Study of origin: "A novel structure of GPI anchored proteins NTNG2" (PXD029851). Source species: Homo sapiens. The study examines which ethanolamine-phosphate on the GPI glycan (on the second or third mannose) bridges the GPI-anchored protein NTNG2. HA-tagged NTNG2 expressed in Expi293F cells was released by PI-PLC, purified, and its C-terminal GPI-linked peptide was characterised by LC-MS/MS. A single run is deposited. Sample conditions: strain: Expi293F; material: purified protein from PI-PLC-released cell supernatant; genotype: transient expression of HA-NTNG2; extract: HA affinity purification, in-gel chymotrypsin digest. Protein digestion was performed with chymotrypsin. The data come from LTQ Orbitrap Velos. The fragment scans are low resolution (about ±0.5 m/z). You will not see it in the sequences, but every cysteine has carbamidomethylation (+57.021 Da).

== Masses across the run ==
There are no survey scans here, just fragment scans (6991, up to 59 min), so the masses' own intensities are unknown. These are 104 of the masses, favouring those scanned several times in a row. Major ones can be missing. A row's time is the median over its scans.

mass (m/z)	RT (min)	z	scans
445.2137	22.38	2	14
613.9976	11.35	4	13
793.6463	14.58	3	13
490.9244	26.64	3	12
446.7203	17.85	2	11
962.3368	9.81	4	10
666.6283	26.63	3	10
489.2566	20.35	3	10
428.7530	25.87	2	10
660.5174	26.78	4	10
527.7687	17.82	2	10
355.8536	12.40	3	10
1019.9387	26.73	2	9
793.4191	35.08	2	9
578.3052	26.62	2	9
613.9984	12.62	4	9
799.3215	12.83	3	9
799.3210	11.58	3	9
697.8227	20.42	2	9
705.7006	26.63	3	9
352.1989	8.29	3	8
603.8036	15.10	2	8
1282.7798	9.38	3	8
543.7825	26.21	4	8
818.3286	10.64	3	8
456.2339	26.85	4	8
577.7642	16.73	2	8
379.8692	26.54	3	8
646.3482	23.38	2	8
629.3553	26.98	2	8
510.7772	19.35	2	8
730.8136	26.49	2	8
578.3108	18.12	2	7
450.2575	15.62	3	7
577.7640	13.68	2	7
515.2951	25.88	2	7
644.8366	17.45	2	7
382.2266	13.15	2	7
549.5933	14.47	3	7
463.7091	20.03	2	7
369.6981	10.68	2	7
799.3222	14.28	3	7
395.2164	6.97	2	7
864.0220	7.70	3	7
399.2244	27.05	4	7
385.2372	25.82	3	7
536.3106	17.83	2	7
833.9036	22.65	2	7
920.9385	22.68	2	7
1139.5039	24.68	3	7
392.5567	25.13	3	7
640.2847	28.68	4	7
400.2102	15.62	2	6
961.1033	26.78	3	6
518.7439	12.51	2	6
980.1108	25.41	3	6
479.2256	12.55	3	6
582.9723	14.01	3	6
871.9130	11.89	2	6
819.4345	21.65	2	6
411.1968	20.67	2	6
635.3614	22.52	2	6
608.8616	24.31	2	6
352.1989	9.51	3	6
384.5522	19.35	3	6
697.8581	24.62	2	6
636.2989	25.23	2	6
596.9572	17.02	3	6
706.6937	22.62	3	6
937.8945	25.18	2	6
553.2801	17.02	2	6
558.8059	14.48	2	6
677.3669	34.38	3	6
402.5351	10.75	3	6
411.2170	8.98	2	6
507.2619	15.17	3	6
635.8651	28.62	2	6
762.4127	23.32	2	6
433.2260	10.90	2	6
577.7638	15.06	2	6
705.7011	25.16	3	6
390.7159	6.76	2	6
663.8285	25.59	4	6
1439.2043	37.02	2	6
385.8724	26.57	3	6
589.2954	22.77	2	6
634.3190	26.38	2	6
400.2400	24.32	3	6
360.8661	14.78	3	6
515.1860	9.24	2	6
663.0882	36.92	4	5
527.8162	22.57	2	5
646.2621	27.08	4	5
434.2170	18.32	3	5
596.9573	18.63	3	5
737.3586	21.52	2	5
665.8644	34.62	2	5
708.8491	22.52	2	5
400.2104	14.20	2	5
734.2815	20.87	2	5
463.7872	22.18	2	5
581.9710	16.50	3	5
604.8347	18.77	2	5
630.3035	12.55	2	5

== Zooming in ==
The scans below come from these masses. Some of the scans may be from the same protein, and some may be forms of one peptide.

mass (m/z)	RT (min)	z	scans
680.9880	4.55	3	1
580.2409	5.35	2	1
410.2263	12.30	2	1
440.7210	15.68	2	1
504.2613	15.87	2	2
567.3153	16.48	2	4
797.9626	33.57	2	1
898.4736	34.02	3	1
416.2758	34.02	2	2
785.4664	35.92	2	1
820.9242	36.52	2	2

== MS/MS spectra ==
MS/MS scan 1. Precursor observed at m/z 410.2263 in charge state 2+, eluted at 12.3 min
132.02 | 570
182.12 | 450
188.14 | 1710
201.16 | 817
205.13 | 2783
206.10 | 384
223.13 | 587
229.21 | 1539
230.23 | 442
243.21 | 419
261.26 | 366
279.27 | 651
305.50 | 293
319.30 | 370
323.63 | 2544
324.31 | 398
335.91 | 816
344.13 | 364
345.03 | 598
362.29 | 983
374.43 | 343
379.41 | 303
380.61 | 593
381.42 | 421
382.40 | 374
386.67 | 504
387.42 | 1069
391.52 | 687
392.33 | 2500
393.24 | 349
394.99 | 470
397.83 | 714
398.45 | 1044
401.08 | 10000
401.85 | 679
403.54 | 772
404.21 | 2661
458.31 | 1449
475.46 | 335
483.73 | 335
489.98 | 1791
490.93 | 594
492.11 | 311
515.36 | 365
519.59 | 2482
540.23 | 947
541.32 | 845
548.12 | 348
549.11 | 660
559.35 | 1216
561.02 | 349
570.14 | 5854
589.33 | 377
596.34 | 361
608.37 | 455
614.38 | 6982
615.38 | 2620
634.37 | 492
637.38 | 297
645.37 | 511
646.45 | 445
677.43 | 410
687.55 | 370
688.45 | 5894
Suggested sequence: MVMGLGVL [unlikely, 35%]; TKDITEL [unlikely, 25%]
More than one sequence is compatible with the scan.
Fragment matches for the leading candidate: 132.02 = y1 | 344.13 = b3-18 | 362.29 = b3 | 458.31 = y5 | 688.45 = y7

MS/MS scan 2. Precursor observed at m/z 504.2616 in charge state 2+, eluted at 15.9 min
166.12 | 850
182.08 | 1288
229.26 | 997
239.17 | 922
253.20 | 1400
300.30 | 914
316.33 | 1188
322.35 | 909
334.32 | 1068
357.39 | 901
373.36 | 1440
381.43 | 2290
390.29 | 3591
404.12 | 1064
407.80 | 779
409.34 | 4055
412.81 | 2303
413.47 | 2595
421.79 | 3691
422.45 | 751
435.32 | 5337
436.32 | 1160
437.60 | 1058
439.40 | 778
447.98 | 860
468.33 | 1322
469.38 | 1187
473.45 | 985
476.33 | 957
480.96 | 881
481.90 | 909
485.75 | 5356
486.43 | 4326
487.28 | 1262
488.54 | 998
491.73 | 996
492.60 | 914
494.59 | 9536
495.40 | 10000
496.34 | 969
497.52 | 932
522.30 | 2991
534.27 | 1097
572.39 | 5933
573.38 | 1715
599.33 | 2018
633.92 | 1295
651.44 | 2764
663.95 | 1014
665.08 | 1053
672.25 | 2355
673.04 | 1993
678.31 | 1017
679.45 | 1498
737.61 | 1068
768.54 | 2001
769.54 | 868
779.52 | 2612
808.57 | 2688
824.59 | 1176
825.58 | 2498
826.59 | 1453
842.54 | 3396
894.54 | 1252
Suggested sequence: IDQELSRF [confident, 99%]
Fragment matches: 166.12 = y1 | 229.26 = b2 | 322.35 = y2 | 357.39 = b3 | 390.29 = y6^2 | 409.34 = y3 | 421.79 = b7^2 | 447.98 = y7^2 | 468.33 = b4-18 | 486.43 = b4 | 487.28 = b4 isotope | 495.40 = precursor-18^2 | 522.30 = y4 | 599.33 = b5 | 651.44 = y5 | 779.52 = y6 | 824.59 = b7-18 | 825.58 = b7-17 | 826.59 = b7-17 isotope | 842.54 = b7 | 894.54 = y7

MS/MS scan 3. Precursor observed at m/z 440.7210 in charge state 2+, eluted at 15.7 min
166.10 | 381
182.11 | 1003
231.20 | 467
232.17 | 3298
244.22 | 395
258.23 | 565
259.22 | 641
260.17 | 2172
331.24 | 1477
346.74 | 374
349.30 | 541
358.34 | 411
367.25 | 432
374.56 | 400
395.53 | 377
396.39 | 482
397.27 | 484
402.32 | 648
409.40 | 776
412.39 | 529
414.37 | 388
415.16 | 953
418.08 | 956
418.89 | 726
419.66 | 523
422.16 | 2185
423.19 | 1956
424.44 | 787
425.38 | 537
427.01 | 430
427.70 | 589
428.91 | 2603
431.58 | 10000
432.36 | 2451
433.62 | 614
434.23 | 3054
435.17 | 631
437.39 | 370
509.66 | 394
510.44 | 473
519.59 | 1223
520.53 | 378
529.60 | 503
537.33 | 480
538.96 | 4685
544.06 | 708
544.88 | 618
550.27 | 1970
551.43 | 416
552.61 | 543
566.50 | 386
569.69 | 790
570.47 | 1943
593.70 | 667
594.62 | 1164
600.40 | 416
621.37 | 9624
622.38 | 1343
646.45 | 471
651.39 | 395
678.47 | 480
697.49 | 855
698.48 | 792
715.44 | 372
Suggested sequence: CVAIRDF [probable, 85%]
Fragment matches: 166.10 = y1 | 232.17 = a2 | 260.17 = b2 | 331.24 = b3 | 431.58 = precursor-18^2 | 437.39 = y3 | 550.27 = y4 | 551.43 = y4 isotope | 600.40 = b5 | 621.37 = y5 | 622.38 = y5 isotope | 697.49 = b6-18 | 715.44 = b6

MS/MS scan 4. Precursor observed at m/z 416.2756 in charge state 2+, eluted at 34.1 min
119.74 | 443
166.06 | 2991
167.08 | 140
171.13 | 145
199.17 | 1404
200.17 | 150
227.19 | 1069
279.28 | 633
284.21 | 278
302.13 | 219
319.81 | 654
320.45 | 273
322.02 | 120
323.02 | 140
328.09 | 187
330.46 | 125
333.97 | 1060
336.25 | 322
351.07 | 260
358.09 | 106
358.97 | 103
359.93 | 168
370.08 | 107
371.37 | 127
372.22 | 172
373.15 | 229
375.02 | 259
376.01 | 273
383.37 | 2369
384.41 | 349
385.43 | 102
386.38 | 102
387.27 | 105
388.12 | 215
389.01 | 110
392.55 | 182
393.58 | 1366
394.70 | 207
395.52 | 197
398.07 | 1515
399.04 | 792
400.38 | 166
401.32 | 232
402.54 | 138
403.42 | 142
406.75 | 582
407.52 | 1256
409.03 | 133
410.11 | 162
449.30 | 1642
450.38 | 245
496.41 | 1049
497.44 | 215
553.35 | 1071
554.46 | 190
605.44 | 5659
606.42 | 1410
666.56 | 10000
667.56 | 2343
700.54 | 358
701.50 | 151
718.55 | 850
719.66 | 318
Suggested sequence: LLRIGLF [confident, 98%]
Fragment matches: 166.06 = y1 | 199.17 = a2 | 227.19 = b2 | 279.28 = y2 | 333.97 = b6^2 | 336.25 = y3 | 383.37 = b3 | 384.41 = b3 isotope | 407.52 = precursor-18^2 | 449.30 = y4 | 450.38 = y4 isotope | 496.41 = b4 | 497.44 = b4 isotope | 553.35 = b5 | 554.46 = b5 isotope | 605.44 = y5 | 606.42 = y5 isotope | 666.56 = b6 | 667.56 = b6 isotope | 700.54 = y6-18 | 718.55 = y6 | 719.66 = y6 isotope

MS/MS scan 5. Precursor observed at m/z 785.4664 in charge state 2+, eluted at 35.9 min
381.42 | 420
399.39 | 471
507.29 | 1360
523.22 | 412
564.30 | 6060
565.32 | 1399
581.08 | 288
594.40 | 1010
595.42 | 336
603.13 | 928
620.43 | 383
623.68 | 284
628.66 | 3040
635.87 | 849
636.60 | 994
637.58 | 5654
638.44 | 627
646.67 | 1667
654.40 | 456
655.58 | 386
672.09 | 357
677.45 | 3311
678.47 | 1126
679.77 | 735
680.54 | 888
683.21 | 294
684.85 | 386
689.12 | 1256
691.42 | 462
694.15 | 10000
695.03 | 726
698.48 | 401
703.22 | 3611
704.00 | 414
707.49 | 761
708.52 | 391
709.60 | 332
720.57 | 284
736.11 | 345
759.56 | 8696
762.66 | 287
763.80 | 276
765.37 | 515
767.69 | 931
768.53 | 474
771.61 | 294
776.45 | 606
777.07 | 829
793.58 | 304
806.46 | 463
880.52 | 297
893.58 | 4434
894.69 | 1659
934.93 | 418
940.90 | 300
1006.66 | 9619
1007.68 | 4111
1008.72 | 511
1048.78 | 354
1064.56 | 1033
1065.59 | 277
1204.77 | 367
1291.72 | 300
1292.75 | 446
Suggested sequence: LGEPIKAAILPTSIF [confident, 99%]
Fragment matches: 564.30 = y5 | 565.32 = y5 isotope | 603.13 = b12^2 | 620.43 = b6-18 | 635.87 = y12^2 | 646.67 = b13^2 | 677.45 = y6 | 678.47 = y6 isotope | 703.22 = b14^2 | 776.45 = precursor-18^2 | 893.58 = b9 | 894.69 = b9 isotope | 1006.66 = b10 | 1007.68 = b10 isotope | 1204.77 = b12 | 1291.72 = b13

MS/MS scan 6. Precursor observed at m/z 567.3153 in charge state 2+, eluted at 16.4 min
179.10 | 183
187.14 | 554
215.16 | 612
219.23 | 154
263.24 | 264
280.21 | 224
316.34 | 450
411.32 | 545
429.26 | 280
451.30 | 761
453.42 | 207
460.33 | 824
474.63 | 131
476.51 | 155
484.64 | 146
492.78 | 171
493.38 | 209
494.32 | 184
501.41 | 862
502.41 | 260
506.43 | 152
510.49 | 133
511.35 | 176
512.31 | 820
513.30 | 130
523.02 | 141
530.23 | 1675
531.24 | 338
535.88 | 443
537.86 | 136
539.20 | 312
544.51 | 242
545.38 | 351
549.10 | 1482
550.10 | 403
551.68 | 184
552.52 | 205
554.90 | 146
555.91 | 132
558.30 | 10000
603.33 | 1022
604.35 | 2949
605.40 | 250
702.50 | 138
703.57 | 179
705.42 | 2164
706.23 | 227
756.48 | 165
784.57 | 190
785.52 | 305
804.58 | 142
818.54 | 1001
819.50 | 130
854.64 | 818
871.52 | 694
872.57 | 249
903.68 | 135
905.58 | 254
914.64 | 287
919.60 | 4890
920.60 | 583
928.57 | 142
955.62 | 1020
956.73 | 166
Suggested sequence: TITLTPKVTC [confident, 99%]
Fragment matches: 187.14 = a2 | 215.16 = b2 | 280.21 = y2 | 316.34 = b3 | 411.32 = b4-18 | 429.26 = b4 | 460.33 = y8^2 | 512.31 = b5-18 | 513.30 = b5-18 isotope | 530.23 = b5 | 531.24 = b5 isotope | 558.30 = precursor-18^2 | 604.35 = y5 | 605.40 = y5 isotope | 705.42 = y6 | 706.23 = y6 isotope | 818.54 = y7 | 819.50 = y7 isotope | 854.64 = b8 | 919.60 = y8 | 920.60 = y8 isotope | 955.62 = b9 | 956.73 = b9 isotope

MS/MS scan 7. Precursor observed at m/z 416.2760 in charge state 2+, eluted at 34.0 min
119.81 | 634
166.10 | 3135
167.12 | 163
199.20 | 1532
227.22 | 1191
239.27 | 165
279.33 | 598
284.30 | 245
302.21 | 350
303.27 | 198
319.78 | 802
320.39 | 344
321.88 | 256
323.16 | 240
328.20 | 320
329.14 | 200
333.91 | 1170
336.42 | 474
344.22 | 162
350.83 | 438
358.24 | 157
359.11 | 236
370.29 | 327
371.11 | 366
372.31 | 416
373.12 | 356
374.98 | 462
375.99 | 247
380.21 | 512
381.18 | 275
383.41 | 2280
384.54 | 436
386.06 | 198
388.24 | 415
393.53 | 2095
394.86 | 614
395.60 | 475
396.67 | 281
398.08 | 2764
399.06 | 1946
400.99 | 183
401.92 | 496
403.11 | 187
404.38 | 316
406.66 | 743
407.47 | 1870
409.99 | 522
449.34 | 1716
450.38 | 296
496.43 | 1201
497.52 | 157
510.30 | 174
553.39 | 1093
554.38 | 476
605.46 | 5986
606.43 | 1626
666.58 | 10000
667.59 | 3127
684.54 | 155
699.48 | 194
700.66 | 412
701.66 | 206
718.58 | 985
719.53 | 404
Same precursor as scan 4 and at about the same time. The peaks in common include scan 4's b5, b6, b6^2, y1, y2, y4, y5 and y6.
Suggested sequence: LLRIGLF [confident, 98%]
Fragment matches: 166.10 = y1 | 199.20 = a2 | 227.22 = b2 | 279.33 = y2 | 333.91 = b6^2 | 383.41 = b3 | 384.54 = b3 isotope | 407.47 = precursor-18^2 | 449.34 = y4 | 450.38 = y4 isotope | 496.43 = b4 | 497.52 = b4 isotope | 553.39 = b5 | 554.38 = b5 isotope | 605.46 = y5 | 606.43 = y5 isotope | 666.58 = b6 | 667.59 = b6 isotope | 718.58 = y6 | 719.53 = y6 isotope

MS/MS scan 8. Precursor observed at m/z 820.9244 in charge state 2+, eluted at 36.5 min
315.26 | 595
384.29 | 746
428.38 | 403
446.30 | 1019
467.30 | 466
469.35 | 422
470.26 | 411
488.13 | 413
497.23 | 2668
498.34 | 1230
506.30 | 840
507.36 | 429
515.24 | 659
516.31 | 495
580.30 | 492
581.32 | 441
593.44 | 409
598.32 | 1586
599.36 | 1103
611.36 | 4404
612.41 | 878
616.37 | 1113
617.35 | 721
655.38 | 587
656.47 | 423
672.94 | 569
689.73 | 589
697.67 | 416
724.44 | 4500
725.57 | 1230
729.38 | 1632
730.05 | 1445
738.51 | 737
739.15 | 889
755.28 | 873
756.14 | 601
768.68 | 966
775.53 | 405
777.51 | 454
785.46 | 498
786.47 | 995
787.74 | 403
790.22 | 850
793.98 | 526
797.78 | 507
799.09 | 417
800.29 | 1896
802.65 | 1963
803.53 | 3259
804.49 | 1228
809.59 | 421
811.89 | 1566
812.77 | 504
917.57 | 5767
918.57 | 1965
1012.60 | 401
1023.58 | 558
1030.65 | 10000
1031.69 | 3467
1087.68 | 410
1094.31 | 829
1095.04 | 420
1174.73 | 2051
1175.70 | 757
Suggested sequence: VYPEESLVIGSSTLF [probable, 90%]
Fragment matches: 467.30 = y4 | 593.44 = y6-18 | 611.36 = y6 | 612.41 = y6 isotope | 724.44 = y7 | 725.57 = y7 isotope | 811.89 = precursor-18^2 | 917.57 = b8 | 1012.60 = b9-18 | 1023.58 = y10 | 1030.65 = b9 | 1031.69 = b9 isotope | 1087.68 = b10 | 1174.73 = b11 | 1175.70 = b11 isotope

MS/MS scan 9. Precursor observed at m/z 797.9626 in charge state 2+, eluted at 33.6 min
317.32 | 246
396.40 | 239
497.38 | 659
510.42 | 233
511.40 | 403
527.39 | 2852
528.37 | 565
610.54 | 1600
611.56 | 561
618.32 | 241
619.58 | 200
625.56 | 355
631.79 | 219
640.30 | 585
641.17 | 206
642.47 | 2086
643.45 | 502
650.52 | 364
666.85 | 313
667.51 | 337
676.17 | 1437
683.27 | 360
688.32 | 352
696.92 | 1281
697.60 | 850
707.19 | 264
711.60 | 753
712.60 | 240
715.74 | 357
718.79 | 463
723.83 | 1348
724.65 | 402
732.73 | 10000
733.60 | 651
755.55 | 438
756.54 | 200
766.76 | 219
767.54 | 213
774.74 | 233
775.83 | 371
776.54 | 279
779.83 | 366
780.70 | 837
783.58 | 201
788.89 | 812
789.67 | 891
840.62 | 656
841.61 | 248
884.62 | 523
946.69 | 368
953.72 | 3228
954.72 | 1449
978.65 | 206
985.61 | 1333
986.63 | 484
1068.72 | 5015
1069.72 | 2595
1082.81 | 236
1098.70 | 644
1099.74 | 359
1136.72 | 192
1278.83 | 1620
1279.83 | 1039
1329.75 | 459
Suggested sequence: GARVIITEIDPINAL [confident, 99%]
Fragment matches: 317.32 = y3 | 497.38 = b5 | 510.42 = y5-17 | 527.39 = y5 | 528.37 = y5 isotope | 610.54 = b6 | 611.56 = b6 isotope | 642.47 = y6 | 643.45 = y6 isotope | 696.92 = b13^2 | 711.60 = b7 | 712.60 = b7 isotope | 732.73 = b14^2 | 755.55 = y7 | 756.54 = y7 isotope | 788.89 = precursor-18^2 | 840.62 = b8 | 841.61 = b8 isotope | 884.62 = y8 | 953.72 = b9 | 954.72 = b9 isotope | 985.61 = y9 | 986.63 = y9 isotope | 1068.72 = b10 | 1069.72 = b10 isotope | 1098.70 = y10 | 1099.74 = y10 isotope | 1278.83 = b12 | 1279.83 = b12 isotope

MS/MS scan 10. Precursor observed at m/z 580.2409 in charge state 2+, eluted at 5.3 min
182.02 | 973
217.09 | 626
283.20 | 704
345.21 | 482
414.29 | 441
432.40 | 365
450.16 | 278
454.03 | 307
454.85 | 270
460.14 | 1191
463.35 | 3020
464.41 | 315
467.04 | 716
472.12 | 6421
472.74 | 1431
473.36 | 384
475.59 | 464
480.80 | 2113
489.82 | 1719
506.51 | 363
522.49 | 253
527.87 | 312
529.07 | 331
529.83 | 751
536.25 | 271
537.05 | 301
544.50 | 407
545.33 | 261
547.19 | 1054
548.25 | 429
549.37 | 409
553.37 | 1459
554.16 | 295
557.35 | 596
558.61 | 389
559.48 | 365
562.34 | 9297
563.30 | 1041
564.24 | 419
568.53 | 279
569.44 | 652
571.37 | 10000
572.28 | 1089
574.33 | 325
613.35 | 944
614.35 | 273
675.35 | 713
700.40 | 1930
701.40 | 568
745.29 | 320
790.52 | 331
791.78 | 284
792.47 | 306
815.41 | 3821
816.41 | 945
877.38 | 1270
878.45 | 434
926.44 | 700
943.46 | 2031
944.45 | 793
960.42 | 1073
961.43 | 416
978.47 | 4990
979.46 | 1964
Suggested sequence: TDQDSKDSTY [confident, 99%]
Fragment matches: 182.02 = y1 | 217.09 = b2 | 283.20 = y2 | 345.21 = b3 | 460.14 = b4 | 463.35 = y8-18^2 | 472.12 = y8^2 | 489.82 = b9^2 | 529.83 = y9^2 | 547.19 = b5 | 548.25 = b5 isotope | 571.37 = precursor-18^2 | 613.35 = y5 | 614.35 = y5 isotope | 675.35 = b6 | 700.40 = y6 | 701.40 = y6 isotope | 815.41 = y7 | 816.41 = y7 isotope | 877.38 = b8 | 878.45 = b8 isotope | 926.44 = y8-17 | 943.46 = y8 | 944.45 = y8 isotope | 960.42 = b9-18 | 978.47 = b9 | 979.46 = b9 isotope

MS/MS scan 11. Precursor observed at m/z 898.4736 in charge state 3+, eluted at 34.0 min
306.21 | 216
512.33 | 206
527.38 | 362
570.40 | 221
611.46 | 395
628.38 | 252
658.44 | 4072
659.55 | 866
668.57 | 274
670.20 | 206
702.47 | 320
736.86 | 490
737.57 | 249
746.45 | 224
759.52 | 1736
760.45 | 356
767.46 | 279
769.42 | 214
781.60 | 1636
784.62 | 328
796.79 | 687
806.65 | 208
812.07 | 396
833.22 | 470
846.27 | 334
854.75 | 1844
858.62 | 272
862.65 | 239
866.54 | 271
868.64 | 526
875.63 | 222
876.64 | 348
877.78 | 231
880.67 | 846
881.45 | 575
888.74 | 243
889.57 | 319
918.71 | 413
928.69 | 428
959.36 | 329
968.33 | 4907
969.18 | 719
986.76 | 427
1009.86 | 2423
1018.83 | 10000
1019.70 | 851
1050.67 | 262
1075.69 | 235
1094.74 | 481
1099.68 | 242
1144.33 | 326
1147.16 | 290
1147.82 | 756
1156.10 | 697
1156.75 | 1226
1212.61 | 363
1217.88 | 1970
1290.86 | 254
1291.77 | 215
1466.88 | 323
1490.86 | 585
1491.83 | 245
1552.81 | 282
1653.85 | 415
Suggested sequence: VALVPQEEELDDQKIQVTPPGFQL [probable, 90%]
Fragment matches: 658.44 = y6 | 659.55 = y6 isotope | 737.57 = b7 | 759.52 = y7 | 760.45 = y7 isotope | 854.75 = b15^2 | 858.62 = y8 | 866.54 = b8 | 918.71 = b16^2 | 968.33 = b17^2 | 986.76 = y9 | 1009.86 = b18-18^2 | 1018.83 = b18^2 | 1099.68 = y10 | 1144.33 = b21^2 | 1156.10 = y20^2 | 1217.88 = b22^2 | 1466.88 = b13

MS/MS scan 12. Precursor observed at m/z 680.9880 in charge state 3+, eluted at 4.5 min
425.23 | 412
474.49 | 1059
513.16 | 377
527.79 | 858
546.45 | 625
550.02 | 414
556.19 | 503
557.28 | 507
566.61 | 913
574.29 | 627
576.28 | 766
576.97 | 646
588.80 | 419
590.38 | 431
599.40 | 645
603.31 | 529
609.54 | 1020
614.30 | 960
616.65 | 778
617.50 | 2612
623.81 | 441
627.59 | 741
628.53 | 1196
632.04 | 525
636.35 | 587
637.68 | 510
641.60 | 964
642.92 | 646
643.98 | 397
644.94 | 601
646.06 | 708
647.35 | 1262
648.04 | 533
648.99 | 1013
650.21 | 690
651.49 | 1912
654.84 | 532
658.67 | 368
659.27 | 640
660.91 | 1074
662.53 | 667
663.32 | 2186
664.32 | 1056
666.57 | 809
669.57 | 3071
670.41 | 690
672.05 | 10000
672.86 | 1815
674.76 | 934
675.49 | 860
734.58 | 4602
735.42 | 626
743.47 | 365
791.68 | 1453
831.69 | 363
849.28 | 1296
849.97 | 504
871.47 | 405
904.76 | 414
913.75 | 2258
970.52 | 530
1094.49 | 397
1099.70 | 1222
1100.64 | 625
Suggested sequence: TNEDNPHGNDSAKASRART [confident, 99%]
Fragment matches: 474.49 = y9^2 | 556.19 = b5-18 | 566.61 = y16^3 | 574.29 = b5 | 588.80 = y11^2 | 590.38 = y5 | 609.54 = y17^3 | 617.50 = y12^2 | 641.60 = b18^3 or y18-18^3 | 647.35 = y18^3 | 734.58 = y14^2 | 791.68 = y15^2 | 849.28 = y16^2 | 913.75 = y17^2 | 970.52 = y18^2 | 1094.49 = b10

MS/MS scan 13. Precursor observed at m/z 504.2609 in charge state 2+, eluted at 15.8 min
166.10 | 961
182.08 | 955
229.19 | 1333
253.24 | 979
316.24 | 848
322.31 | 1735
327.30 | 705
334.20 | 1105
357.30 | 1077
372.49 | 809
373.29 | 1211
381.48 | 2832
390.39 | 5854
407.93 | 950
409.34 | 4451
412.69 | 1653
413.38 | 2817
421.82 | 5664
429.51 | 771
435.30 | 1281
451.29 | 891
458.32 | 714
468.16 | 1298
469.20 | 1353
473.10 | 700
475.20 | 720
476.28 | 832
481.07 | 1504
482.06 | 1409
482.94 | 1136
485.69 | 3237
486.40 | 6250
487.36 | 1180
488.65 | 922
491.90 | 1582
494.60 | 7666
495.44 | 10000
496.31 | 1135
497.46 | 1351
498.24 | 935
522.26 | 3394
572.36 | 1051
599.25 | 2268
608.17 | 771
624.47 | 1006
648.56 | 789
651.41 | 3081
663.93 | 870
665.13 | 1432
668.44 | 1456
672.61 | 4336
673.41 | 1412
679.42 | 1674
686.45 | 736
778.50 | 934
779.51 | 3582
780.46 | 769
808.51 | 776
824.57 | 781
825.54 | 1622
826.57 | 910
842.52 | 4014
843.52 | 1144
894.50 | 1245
The same precursor as scan 2 and at about the same time. The peaks in common include scan 2's y1, y2, y3, y4, y5, y6, y6^2 and y7.
Suggested sequence: IDQELSRF [confident, 99%]
Fragment matches: 166.10 = y1 | 229.19 = b2 | 322.31 = y2 | 357.30 = b3 | 390.39 = y6^2 | 409.34 = y3 | 421.82 = b7^2 | 458.32 = a4 | 469.20 = b4-17 | 486.40 = b4 | 487.36 = b4 isotope | 495.44 = precursor-18^2 | 522.26 = y4 | 599.25 = b5 | 651.41 = y5 | 668.44 = b6-18 | 686.45 = b6 | 779.51 = y6 | 780.46 = y6 isotope | 824.57 = b7-18 | 825.54 = b7-17 | 826.57 = b7-17 isotope | 842.52 = b7 | 843.52 = b7 isotope | 894.50 = y7

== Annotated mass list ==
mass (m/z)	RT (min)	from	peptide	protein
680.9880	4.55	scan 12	TNEDNPHGNDSAKASRART	XRCC6
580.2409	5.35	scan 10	TDQDSKDSTY	-
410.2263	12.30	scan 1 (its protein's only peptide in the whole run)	MVMGLGVL (only a guess)	ANG, if the peptide is right (rests on one peptide)
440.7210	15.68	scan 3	CVAIRDF	PSMD6
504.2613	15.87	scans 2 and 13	IDQELSRF	PSMD6
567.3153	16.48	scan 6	TITLTPKVTC	-
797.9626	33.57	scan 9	GARVIITEIDPINAL	AHCY
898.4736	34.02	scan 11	VALVPQEEELDDQKIQVTPPGFQL	XRCC6
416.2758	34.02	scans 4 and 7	LLRIGLF	PSMD6 (or a close relative)
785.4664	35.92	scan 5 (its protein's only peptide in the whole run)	LGEPIKAAILPTSIF	PRMT5 (rests on one peptide)
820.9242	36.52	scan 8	VYPEESLVIGSSTLF	XRCC6

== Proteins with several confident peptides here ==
- Scans 2, 3, 4, 7 and 13: 3 peptides of 26S proteasome non-ATPase regulatory subunit 6 (PSMD6, Q15008). These scans cover residues 144-150, 188-194 and 330-337 of its 389 residues. 1 of the peptides could also come from a close relative.
- Scans 8, 11 and 12: 3 peptides of X-ray repair cross-complementing protein 6 (XRCC6, P12956). These scans cover residues 170-188, 368-382 and 411-434 of its 609 residues.